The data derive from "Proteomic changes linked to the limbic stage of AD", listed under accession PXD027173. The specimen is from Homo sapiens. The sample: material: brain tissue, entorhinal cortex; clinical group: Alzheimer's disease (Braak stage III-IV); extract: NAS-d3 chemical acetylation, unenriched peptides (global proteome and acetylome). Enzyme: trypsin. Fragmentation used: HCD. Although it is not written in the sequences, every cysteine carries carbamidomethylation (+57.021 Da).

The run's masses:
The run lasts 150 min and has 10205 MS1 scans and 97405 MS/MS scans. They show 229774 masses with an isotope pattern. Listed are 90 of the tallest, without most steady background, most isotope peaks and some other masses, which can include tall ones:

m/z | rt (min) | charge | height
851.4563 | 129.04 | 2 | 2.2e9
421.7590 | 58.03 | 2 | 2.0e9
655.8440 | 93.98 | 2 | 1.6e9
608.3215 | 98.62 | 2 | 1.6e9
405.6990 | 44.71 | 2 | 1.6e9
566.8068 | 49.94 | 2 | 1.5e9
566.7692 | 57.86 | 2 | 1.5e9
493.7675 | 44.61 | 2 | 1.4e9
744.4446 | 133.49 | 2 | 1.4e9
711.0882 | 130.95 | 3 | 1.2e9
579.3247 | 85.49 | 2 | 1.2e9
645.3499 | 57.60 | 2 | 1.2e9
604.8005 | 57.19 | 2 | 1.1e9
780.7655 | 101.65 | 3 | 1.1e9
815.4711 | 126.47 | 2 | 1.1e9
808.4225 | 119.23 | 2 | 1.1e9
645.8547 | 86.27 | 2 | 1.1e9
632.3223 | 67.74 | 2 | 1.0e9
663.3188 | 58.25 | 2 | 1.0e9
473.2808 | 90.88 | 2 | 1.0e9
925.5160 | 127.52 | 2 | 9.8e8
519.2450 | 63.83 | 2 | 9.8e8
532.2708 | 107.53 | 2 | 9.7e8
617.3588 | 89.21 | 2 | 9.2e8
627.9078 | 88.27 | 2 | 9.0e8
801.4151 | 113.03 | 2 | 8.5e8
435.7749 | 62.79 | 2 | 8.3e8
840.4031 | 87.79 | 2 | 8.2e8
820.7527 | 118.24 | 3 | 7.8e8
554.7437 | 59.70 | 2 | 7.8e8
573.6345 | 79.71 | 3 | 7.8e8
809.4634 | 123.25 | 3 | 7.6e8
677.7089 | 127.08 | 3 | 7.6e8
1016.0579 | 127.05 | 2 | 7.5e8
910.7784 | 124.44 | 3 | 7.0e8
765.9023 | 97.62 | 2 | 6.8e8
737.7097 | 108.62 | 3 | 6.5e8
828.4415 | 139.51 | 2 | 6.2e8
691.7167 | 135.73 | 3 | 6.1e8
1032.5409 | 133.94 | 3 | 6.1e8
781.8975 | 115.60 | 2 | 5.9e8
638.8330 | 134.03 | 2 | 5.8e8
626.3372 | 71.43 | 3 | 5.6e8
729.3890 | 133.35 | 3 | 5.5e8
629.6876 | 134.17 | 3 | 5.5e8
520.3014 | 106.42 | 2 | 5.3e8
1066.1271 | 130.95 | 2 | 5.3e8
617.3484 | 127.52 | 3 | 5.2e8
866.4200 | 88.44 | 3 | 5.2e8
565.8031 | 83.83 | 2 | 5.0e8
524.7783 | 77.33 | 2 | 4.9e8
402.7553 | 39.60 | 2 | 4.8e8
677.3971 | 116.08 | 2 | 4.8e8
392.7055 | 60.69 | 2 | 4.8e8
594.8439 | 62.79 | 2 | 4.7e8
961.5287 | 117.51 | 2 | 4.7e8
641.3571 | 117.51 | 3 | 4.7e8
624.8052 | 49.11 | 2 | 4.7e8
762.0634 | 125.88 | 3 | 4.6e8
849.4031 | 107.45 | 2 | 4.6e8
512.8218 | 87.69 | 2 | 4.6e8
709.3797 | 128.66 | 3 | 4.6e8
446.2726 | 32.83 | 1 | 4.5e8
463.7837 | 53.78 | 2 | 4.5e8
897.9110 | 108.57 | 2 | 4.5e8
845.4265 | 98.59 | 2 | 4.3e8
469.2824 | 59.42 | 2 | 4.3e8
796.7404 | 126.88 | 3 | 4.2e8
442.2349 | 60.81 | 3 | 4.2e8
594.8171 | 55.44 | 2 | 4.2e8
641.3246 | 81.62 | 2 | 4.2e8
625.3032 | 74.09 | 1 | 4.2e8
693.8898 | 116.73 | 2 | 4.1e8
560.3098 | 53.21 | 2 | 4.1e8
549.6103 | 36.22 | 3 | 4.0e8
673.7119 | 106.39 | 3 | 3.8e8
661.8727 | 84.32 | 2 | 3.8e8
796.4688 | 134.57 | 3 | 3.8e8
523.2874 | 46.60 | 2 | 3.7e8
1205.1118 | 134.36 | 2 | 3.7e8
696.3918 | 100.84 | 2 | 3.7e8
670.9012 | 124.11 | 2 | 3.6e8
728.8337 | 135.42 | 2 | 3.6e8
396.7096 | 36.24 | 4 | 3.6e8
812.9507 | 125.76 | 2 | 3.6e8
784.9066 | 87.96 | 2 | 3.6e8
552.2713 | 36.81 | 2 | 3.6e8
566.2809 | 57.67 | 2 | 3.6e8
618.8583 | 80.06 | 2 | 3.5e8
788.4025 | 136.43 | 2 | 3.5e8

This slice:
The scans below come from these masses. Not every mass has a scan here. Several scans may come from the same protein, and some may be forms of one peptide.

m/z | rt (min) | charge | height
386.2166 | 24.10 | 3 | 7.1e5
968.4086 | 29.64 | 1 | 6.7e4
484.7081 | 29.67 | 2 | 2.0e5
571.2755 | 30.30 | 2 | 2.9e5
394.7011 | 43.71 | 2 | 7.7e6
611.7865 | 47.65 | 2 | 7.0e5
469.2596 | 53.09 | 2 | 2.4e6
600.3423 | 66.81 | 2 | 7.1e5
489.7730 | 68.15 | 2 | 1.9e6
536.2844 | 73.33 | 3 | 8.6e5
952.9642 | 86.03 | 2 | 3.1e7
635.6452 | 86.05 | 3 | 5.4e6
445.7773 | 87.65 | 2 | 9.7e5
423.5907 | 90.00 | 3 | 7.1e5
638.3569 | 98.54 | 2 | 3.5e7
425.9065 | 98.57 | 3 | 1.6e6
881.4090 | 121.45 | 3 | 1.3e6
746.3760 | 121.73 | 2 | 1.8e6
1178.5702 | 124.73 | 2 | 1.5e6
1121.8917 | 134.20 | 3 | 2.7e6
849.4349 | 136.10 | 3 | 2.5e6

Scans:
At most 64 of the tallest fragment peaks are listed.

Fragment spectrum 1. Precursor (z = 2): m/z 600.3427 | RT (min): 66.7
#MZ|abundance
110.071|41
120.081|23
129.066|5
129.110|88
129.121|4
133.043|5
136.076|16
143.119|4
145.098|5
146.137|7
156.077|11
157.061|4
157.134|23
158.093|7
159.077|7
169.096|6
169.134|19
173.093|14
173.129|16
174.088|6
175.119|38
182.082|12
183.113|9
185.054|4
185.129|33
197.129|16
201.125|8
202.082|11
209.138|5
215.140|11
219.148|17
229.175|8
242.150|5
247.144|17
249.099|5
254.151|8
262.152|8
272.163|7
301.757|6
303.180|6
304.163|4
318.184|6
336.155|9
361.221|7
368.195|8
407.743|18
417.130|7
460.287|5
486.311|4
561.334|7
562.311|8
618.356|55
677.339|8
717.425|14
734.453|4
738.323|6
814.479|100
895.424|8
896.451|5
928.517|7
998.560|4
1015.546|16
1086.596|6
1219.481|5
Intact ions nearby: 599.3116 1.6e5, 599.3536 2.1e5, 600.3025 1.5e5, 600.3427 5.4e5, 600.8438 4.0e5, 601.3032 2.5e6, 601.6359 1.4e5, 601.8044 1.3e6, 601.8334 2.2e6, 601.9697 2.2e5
Peak labels:
mz,ion
175.119,y1
262.152,y2
361.221,y3
460.287,y4
561.334,y5
618.356,y6
717.425,y7
814.479,y8
407.743,y8 2+
928.517,y9
1015.546,y10
1086.596,y11
185.129,b2
272.163,b3
158.093,y1-NH3
254.151,b3-H2O
368.195,b4-H2O
157.134,a2
159.077,int AS
169.134,int PV-CO
173.129,int TV-CO
174.088,int SN-CO
183.113,int TV-H2O
197.129,int PV
201.125,int TV
202.082,int SN
Peptide: LASNPVGTVVSR
Assignment confidence: near certain

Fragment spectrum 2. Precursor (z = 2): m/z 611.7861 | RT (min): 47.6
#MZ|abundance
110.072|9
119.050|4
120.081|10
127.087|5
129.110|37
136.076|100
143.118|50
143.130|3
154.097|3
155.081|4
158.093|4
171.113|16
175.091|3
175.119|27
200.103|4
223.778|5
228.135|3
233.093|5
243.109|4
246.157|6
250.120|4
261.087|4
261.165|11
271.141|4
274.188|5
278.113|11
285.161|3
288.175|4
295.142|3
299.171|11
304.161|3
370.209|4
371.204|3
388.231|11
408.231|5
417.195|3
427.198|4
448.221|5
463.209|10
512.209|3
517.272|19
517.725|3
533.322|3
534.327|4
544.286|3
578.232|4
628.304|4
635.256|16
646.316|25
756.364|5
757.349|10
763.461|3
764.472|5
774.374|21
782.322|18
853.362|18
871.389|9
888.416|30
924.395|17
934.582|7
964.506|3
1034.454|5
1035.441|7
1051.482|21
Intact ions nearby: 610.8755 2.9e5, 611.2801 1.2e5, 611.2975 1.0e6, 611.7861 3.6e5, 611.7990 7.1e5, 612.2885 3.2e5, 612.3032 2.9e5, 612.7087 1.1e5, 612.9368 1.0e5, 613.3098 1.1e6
Peak labels:
mz,ion
175.119,y1
463.209,y3
578.232,y4
635.256,y5
782.322,y6
853.362,y7
924.395,y8
171.113,b2
299.171,b3
370.209,b4
888.416,b9
158.093,y1-NH3
1034.454,y9-H2O
1035.441,y9-NH3
517.725,y9-H2O 2+
628.304,b7-NH3
871.389,b9-NH3
143.118,a2
271.141,int QAA
120.081,immonium F
Peptide: AVQAAFGDQCR
Assignment confidence: near certain

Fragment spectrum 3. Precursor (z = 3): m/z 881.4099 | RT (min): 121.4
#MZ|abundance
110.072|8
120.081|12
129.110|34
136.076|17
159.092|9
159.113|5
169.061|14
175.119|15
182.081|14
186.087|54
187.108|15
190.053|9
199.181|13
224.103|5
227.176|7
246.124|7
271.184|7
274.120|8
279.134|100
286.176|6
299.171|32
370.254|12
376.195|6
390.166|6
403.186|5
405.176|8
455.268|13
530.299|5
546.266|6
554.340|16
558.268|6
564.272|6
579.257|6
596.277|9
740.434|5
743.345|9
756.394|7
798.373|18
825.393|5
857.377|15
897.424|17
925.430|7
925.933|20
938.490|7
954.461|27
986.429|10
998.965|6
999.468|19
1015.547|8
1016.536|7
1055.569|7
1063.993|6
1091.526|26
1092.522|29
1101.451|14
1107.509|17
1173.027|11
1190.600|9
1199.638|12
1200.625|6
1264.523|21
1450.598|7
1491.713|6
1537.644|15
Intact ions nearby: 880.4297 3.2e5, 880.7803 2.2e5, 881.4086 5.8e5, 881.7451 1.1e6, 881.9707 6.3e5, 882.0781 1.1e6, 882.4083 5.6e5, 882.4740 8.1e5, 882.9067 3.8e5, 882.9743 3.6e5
Peak labels:
mz,ion
175.119,y1
564.272,y6
798.373,y8
954.461,y10
1091.526,y11
546.266,y11 2+
1190.600,y12
925.430,y20 2+
998.965,y21 2+
186.087,b2
299.171,b3
169.061,b2-NH3
110.072,immonium H
120.081,immonium F
159.092,immonium W
1092.522,y11 isotope
Peptide: GQLMSEFGGSGTGGWVHGVSFSASGSR
Assignment confidence: very likely

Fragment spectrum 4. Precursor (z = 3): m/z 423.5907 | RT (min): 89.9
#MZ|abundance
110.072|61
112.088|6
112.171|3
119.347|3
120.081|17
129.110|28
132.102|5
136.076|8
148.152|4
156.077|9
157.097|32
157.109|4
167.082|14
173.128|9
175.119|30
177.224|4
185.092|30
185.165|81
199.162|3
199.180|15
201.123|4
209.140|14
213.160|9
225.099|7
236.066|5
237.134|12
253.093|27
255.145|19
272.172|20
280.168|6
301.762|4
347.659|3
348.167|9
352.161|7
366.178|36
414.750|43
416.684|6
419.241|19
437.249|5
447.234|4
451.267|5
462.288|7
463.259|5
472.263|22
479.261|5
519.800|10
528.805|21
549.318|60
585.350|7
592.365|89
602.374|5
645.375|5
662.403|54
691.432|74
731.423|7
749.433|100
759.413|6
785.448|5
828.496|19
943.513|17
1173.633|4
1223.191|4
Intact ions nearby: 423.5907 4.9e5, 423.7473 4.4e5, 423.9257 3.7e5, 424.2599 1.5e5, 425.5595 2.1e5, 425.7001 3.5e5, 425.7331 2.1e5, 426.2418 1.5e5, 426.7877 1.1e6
Peak labels: no assignments
Peptide: no reliable match

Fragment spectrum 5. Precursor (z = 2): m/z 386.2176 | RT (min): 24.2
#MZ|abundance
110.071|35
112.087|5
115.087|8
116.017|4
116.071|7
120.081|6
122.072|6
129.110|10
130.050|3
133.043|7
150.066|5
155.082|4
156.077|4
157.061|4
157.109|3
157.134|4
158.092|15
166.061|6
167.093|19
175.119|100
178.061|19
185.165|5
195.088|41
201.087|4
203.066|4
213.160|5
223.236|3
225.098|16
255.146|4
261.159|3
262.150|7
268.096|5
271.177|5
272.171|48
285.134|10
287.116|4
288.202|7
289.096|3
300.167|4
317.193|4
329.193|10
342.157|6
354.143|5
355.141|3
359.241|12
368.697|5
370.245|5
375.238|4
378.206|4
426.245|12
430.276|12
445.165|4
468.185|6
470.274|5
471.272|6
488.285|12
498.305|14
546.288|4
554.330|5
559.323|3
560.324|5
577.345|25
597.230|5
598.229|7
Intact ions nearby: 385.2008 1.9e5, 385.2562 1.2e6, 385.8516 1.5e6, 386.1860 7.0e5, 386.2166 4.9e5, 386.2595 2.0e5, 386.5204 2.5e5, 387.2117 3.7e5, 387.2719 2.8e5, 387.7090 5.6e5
Peak labels:
mz,ion
175.119,y1
317.193,y3
430.276,y4
577.345,y5
195.088,b2
342.157,b3
157.109,y1-H2O
158.092,y1-NH3
300.167,y3-NH3
560.324,y5-NH3
167.093,a2
261.159,int FI
285.134,int HF
110.071,immonium H
112.087,immonium R-NH3
120.081,immonium F
Peptide: GHFIAAR
Assignment confidence: long shot
Likely also present: SHENEAEALR, 3+, precursor 385.85. Ions: b2 225.098, y2 288.202, b3 354.143, y3 359.241, b4 468.185, y4 488.285, y5 559.323, b5 597.230

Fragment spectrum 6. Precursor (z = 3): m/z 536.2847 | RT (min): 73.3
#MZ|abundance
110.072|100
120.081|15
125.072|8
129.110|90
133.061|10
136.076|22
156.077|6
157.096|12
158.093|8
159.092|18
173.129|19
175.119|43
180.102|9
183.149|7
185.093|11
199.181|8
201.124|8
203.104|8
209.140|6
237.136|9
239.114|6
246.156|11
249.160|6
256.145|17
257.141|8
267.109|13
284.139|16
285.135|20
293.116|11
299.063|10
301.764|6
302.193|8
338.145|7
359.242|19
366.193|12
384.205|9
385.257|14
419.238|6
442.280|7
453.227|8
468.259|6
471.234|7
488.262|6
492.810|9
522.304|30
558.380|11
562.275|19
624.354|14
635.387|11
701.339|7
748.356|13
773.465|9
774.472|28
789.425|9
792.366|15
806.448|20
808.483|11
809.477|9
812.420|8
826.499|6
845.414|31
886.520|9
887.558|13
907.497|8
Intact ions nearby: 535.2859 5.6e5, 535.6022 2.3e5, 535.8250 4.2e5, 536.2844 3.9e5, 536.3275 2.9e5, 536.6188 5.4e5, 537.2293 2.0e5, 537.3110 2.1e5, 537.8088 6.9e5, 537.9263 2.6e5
Peak labels:
mz,ion
175.119,y1
246.156,y2
359.242,y3
522.304,y4
635.387,y5
806.448,y7
907.497,y8
285.135,b2
384.205,b3
471.234,b4
158.093,y1-NH3
789.425,y7-NH3
366.193,b3-H2O
453.227,b4-H2O
257.141,a2
110.072,immonium H
120.081,immonium F
136.076,immonium Y
Peptide: HFVSQTTGNLYIAR
Assignment confidence: near certain

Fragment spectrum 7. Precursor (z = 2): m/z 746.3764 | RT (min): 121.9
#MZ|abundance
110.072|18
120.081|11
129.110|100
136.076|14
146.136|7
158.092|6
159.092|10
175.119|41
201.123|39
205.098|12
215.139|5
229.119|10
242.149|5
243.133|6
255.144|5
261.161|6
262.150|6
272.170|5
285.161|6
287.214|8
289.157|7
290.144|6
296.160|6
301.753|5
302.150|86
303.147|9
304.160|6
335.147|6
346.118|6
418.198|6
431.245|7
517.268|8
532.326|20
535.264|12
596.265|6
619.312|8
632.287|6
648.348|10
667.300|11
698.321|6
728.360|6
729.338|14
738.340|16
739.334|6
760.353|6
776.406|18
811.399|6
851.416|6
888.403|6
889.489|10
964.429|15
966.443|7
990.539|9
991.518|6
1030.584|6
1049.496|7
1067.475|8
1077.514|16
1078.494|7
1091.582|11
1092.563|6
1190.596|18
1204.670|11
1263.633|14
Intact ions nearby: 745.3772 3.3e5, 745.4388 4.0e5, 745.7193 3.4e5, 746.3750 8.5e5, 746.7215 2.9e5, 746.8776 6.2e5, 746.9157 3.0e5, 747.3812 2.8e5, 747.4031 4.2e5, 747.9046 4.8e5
Peak labels:
mz,ion
175.119,y1
262.150,y2
535.264,y4
648.348,y5
776.406,y6
889.489,y7
990.539,y8
1091.582,y9
1263.633,y11
229.119,b2
158.092,y1-NH3
201.123,a2
159.092,immonium W
Peptide: DIGDTTIQLSWSR
Assignment confidence: near certain

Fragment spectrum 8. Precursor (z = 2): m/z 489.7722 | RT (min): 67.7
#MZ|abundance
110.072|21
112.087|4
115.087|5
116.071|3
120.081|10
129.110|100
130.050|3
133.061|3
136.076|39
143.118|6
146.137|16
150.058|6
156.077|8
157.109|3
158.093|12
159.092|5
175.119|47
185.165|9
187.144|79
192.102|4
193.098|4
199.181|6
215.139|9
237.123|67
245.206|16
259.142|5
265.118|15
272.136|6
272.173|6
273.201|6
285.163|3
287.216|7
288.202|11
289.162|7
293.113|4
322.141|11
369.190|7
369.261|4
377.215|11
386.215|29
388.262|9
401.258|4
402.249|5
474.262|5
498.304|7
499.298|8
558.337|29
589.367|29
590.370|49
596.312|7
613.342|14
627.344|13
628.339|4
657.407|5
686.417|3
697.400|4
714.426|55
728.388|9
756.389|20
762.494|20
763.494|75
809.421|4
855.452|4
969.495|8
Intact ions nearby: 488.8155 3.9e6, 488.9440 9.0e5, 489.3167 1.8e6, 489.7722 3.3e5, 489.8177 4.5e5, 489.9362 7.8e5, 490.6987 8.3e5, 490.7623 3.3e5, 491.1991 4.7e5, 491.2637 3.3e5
Peak labels:
mz,ion
175.119,y1
289.162,y2
402.249,y3
558.337,y5
657.407,y6
714.426,y7
265.118,b2
322.141,b3
157.109,y1-H2O
158.093,y1-NH3
272.136,y2-NH3
697.400,y7-NH3
237.123,a2
112.087,immonium R-NH3
136.076,immonium Y
Peptide: TYGVGVLNR
Assignment confidence: near certain

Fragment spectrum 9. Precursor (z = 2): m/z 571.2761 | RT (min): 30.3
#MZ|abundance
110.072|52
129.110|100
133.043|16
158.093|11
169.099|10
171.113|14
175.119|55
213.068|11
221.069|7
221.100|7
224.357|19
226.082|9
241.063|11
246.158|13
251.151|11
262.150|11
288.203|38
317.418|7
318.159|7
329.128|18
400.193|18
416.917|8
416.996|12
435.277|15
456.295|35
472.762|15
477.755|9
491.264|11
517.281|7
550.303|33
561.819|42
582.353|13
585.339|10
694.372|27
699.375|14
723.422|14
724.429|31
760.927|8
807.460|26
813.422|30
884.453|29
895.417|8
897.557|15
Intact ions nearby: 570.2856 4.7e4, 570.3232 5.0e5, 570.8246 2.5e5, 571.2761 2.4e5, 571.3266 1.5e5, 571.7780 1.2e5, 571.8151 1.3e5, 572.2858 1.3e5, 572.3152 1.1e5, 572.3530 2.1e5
Peak labels:
mz,ion
175.119,y1
246.158,y2
456.295,y4
585.339,y5
699.375,y6
813.422,y7
884.453,y8
491.264,y9 2+
329.128,b3
158.093,y1-NH3
133.043,a1
Peptide: CPANNEPIAR
Assignment confidence: near certain

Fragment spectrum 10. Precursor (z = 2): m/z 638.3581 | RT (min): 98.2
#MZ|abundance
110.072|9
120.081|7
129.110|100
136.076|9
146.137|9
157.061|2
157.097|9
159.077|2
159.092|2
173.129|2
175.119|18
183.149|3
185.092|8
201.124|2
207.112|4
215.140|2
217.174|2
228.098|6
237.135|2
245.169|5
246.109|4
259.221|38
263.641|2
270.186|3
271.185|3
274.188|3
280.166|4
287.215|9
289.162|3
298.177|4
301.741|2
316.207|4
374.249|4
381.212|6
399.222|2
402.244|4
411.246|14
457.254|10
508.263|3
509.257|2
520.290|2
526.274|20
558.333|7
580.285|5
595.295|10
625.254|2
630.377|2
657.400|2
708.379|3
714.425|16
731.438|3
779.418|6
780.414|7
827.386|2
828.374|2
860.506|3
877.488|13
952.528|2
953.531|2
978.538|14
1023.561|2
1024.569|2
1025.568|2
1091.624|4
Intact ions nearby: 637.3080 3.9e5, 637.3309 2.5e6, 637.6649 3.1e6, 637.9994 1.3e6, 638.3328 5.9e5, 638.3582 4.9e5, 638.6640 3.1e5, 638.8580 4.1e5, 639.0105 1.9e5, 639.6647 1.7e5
Relative to scan 8, this peptide measures about 297.17 Da heavier. Recurring here: that scan's y1, y2, y3, y5, y6 and y7.
Peak labels:
mz,ion
175.119,y1
289.162,y2
402.244,y3
558.333,y5
657.400,y6
714.425,y7
877.488,y8
978.538,y9
1091.624,y10
185.092,b2
298.177,b3
399.222,b4
280.166,b3-H2O
381.212,b4-H2O
157.097,a2
136.076,immonium Y
Peptide: SPLTYGVGVLNR
Assignment confidence: near certain

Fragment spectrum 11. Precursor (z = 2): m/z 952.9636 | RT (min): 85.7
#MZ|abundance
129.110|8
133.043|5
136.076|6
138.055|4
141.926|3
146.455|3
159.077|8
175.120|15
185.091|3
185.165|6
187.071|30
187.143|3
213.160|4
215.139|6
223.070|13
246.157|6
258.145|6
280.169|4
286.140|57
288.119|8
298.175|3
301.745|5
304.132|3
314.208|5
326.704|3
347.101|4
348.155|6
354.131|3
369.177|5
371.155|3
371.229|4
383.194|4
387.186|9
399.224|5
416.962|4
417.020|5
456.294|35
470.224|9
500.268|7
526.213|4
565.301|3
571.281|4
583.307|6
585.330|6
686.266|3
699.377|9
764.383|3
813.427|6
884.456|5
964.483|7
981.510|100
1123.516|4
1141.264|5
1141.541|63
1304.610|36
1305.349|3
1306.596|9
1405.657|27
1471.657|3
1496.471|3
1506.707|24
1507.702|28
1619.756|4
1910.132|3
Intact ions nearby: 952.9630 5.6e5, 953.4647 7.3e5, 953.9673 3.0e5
Compared with scan 9, this peptide measures about 763.38 Da heavier. The peaks in common include scan 9's y1, y2, y4, y5, y6, y7 and y8.
Peak labels:
mz,ion
175.120,y1
246.157,y2
456.294,y4
585.330,y5
699.377,y6
813.427,y7
884.456,y8
981.510,y9
1141.541,y10
571.281,y10 2+
1304.610,y11
1405.657,y12
1506.707,y13
1619.756,y14
187.071,b2
286.140,b3
399.224,b4
500.268,b5
764.383,b7
964.483,y9-NH3
1123.516,y10-H2O
583.307,b6-H2O
159.077,a2
258.145,a3
371.229,a4
185.165,int VI-CO
187.143,int IT-CO
213.160,int VI
215.139,int IT
314.208,int VIT
133.043,immonium C(cam)
136.076,immonium Y
1507.702,y13 isotope
Peptide: GEVITTYCPANNEPIAR
Assignment confidence: near certain

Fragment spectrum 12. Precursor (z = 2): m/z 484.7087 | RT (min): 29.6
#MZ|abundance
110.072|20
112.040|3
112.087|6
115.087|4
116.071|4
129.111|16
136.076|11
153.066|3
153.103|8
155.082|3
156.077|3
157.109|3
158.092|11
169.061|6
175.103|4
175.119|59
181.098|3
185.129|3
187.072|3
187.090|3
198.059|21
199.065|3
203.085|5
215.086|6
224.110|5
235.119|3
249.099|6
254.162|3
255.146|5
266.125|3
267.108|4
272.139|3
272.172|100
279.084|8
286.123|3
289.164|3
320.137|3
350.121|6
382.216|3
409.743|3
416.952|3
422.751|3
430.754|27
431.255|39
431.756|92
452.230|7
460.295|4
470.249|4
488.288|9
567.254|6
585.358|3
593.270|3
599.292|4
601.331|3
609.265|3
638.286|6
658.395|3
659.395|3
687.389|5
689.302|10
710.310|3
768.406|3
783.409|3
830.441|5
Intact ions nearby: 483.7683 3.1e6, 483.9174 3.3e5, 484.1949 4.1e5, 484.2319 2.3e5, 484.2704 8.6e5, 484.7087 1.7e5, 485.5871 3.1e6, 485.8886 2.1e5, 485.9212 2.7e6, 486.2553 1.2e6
Peak labels:
mz,ion
175.119,y1
289.164,y2
452.230,y3
567.254,y4
638.286,y5
187.072,b2
157.109,y1-H2O
158.092,y1-NH3
272.139,y2-NH3
169.061,b2-H2O
112.087,immonium R-NH3
136.076,immonium Y
Peptide: (ac)-SGGSADYNR
Assignment confidence: very likely

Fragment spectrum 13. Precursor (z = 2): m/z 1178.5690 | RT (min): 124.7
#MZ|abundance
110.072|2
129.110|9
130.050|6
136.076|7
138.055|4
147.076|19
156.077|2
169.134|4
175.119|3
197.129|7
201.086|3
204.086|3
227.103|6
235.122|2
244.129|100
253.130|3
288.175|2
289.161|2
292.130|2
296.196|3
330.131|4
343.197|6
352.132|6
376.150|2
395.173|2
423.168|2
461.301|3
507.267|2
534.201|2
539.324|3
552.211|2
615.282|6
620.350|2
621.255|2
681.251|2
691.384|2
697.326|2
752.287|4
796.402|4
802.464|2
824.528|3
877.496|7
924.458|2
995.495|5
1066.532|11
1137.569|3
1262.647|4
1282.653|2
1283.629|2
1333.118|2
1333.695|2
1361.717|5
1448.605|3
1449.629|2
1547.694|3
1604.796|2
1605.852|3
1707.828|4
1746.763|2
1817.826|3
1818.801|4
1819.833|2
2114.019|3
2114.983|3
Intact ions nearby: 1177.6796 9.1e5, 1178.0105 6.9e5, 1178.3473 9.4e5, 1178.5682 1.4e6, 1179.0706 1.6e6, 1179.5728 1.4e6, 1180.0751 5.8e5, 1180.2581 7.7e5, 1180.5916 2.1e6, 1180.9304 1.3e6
Peak labels:
mz,ion
147.076,y1
244.129,y2
343.197,y3
539.324,y5
352.132,b3
423.168,b4
552.211,b5
681.251,b6
752.287,b7
1448.605,b13
1547.694,b14
1746.763,b17
1817.826,b18
130.050,y1-NH3
227.103,y2-NH3
534.201,b5-H2O
395.173,a4
169.134,int PV-CO
197.129,int PV
201.086,int AE
292.130,int GYA
296.196,int PVV
330.131,int AEE
376.150,int PYD
697.326,int PYDAIH
110.072,immonium H
136.076,immonium Y
Peptide: MGYAEEAPYDAIHVGAAAPVVPQ
Assignment confidence: near certain

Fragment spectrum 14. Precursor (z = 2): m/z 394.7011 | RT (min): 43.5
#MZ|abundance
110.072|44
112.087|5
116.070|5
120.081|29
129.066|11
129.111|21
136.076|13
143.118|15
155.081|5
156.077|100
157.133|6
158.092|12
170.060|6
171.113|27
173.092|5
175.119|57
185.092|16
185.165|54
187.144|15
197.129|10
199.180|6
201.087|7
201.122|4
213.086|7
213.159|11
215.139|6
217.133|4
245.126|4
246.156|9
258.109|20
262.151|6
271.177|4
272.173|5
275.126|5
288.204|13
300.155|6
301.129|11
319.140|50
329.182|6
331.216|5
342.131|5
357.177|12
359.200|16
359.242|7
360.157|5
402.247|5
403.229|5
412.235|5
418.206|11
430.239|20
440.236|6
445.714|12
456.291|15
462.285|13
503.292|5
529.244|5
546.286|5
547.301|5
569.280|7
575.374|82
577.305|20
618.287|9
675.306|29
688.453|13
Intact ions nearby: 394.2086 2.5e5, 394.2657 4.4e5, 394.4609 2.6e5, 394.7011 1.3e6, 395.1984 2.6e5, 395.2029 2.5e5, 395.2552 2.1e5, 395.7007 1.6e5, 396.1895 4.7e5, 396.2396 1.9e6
Peak labels:
mz,ion
156.077,y1
319.140,y2
418.206,y3
618.287,y5
675.306,y6
171.113,b2
301.129,y2-H2O
529.244,y4-H2O
143.118,a2
258.109,int GAE
300.155,int AEV
357.177,int GAEV
110.072,immonium H
136.076,immonium Y
Peptide: LGAEVYH
Assignment confidence: toss-up
Alternative assignments: IGAEVYH [toss-up]
Leucine and isoleucine cannot be told apart here.

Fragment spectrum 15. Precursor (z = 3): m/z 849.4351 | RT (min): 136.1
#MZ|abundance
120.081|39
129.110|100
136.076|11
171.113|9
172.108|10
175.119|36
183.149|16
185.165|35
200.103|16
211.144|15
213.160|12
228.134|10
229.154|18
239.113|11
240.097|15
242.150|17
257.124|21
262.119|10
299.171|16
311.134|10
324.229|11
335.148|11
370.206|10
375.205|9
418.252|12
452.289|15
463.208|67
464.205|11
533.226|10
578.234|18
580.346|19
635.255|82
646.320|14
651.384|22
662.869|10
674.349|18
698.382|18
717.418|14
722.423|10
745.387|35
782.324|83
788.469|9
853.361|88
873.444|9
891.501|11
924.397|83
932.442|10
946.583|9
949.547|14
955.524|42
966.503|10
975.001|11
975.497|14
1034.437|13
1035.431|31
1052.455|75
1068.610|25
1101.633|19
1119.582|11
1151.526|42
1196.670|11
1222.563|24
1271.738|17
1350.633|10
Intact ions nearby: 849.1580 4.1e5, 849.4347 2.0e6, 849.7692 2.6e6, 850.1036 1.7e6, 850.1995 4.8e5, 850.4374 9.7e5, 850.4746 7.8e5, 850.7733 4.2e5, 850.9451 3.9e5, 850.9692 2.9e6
Against scan 2, the neutral mass is about 1323.73 Da heavier. Shared peaks include scan 2's y1, y3, y4, y5, y6, y7 and y8.
Peak labels:
mz,ion
175.119,y1
335.148,y2
463.208,y3
578.234,y4
635.255,y5
782.324,y6
853.361,y7
924.397,y8
1052.455,y9
1151.526,y10
1222.563,y11
1350.633,y12
213.160,b2
674.349,b7
745.387,b8
955.524,b10
1068.610,b11
1196.670,b12
1034.437,y9-H2O
1035.431,y9-NH3
185.165,a2
171.113,int AV
172.108,int QA-CO
183.149,int PL-CO
200.103,int QA
211.144,int PL
228.134,int VQ
242.150,int LQ
257.124,int QQ
262.119,int GGF
299.171,int QAV
324.229,int PLL
370.206,int LQQ
452.289,int PLLQ
580.346,int PLLQQ
651.384,int PLLQQA
120.081,immonium F
Peptide: LVGGFAEAPLLQQAVQAAFGDQCR
Assignment confidence: near certain

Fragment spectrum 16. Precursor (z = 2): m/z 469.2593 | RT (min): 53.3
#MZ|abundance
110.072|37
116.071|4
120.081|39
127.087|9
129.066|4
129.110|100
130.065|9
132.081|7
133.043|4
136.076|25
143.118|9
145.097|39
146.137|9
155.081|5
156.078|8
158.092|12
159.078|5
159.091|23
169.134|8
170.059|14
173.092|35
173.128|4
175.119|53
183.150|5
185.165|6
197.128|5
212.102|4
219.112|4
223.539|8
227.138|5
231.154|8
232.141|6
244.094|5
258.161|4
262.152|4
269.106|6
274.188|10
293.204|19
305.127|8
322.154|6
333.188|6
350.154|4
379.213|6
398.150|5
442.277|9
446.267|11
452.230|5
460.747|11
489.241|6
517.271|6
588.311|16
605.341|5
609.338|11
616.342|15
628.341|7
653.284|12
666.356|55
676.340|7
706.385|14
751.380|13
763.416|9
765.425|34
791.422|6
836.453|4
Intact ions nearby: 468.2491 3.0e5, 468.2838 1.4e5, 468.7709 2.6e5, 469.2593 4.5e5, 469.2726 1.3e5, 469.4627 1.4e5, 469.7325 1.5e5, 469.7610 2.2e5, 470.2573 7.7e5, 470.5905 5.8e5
Peak labels:
mz,ion
175.119,y1
262.152,y2
333.188,y3
446.267,y4
609.338,y5
666.356,y6
765.425,y7
836.453,y8
173.092,b2
605.341,b6
158.092,y1-NH3
155.081,b2-H2O
145.097,a2
460.747,precursor-NH3 2+
136.076,immonium Y
Peptide: TAVGYLASR
Assignment confidence: near certain

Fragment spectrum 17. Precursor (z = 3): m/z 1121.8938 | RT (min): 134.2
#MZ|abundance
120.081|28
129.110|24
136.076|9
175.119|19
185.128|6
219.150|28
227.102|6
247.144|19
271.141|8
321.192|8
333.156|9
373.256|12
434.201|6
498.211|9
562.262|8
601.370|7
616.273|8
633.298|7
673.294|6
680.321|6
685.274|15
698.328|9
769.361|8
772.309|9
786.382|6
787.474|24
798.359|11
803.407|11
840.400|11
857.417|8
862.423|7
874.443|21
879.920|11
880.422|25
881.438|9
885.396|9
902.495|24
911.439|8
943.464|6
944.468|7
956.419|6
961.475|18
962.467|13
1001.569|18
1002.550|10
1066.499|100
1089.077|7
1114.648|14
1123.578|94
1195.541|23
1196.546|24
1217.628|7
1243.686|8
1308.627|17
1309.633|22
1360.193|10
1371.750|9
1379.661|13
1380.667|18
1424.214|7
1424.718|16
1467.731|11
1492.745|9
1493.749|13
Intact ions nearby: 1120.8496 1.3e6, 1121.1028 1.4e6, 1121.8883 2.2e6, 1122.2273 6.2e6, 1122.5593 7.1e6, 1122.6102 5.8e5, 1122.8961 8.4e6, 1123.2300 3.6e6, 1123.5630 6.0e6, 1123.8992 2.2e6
Peak labels:
mz,ion
175.119,y1
498.211,y3
698.328,y5
769.361,y6
840.400,y7
1066.499,y9
1195.541,y10
1308.627,y11
1379.661,y12
1492.745,y13
271.141,b3
434.201,b4
562.262,b5
633.298,b6
803.407,b8
874.443,b9
961.475,b10
680.321,y5-H2O
616.273,b6-NH3
673.294,b7-NH3
786.382,b8-NH3
857.417,b9-NH3
943.464,b10-H2O
685.274,int PENSEQ
136.076,immonium Y
944.468,b10-H2O isotope
1196.546,y10 isotope
1309.633,y11 isotope
1380.667,y12 isotope
1493.749,y13 isotope
Peptide: QAAYQAGLASPENSEQLIIALEPEAASIYCR
Assignment confidence: near certain

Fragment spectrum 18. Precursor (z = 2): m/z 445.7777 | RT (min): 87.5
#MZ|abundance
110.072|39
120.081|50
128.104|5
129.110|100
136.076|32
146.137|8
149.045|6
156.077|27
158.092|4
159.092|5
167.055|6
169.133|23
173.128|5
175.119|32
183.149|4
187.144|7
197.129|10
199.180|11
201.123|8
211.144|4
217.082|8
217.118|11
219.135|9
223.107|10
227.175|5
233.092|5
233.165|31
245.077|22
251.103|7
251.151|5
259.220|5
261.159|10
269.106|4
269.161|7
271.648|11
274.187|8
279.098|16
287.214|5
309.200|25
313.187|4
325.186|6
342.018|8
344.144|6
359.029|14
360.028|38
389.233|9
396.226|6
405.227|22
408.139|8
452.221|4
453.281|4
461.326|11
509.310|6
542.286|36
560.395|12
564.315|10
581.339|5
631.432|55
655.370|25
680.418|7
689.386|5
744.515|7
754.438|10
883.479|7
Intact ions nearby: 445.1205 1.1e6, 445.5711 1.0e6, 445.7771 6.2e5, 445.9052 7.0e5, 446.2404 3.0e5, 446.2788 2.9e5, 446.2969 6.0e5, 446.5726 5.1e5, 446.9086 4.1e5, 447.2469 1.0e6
Peak labels:
mz,ion
156.077,y1
269.161,y2
453.281,y4
581.339,y5
680.418,y6
389.233,y7 2+
211.144,b2
509.310,b5
251.151,y2-H2O
564.315,y5-NH3
183.149,a2
110.072,immonium H
Peptide: IPVQALLH
Assignment confidence: very likely

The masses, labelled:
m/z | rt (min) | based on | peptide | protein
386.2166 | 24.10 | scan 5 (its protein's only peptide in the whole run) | GHFIAAR (only a guess) | DPAGT1, if the peptide is right (rests on one peptide)
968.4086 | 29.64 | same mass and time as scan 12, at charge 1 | (ac)-SGGSADYNR | EIF4A2
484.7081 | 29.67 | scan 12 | (ac)-SGGSADYNR | EIF4A2
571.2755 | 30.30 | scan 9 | CPANNEPIAR | ALDH7A1
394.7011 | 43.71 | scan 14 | LGAEVYH (I or L uncertain) | ENO1 (or a close relative)
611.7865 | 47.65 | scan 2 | AVQAAFGDQCR | HSPA12A
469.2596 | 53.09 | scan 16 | TAVGYLASR | GNL1
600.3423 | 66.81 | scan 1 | LASNPVGTVVSR | CNTN2
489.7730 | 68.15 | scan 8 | TYGVGVLNR | HSPA12A (or a close relative)
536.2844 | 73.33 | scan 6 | HFVSQTTGNLYIAR | CNTN2
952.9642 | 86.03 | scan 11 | GEVITTYCPANNEPIAR | ALDH7A1
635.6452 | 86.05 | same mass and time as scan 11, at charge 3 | GEVITTYCPANNEPIAR | ALDH7A1
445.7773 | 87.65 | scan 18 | IPVQALLH | GNL1
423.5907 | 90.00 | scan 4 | no label | -
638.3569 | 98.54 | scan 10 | SPLTYGVGVLNR | HSPA12A (or a close relative)
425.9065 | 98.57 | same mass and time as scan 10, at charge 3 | SPLTYGVGVLNR | HSPA12A (or a close relative)
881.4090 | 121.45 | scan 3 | GQLMSEFGGSGTGGWVHGVSFSASGSR | ARPC1A
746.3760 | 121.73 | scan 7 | DIGDTTIQLSWSR | CNTN2
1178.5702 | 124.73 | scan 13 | MGYAEEAPYDAIHVGAAAPVVPQ | PCMT1
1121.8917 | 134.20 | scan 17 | QAAYQAGLASPENSEQLIIALEPEAASIYCR | HSPA12A
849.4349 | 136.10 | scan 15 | LVGGFAEAPLLQQAVQAAFGDQCR | HSPA12A

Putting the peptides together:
- Scans 1, 6 and 7: 3 peptides of Contactin-2 (CNTN2, Q02246). These scans cover residues 112-123, 183-196 and 618-630 of its 1040 residues.
- Scans 2, 8, 10, 15 and 17: 5 peptides of Heat shock 70 kDa protein 12A (HSPA12A, O43301). These scans cover residues 217-247, 480-503 and 533-544 of its 675 residues. 2 of the peptides could also come from a close relative.
- Scans 9 and 11: 2 peptides of Alpha-aminoadipic semialdehyde dehydrogenase (ALDH7A1, P49419). These scans cover residues 63-79 of its 539 residues.
- Scans 16 and 18: 2 peptides of Guanine nucleotide-binding protein-like 1 (GNL1, P36915). These scans cover residues 442-458 of its 607 residues.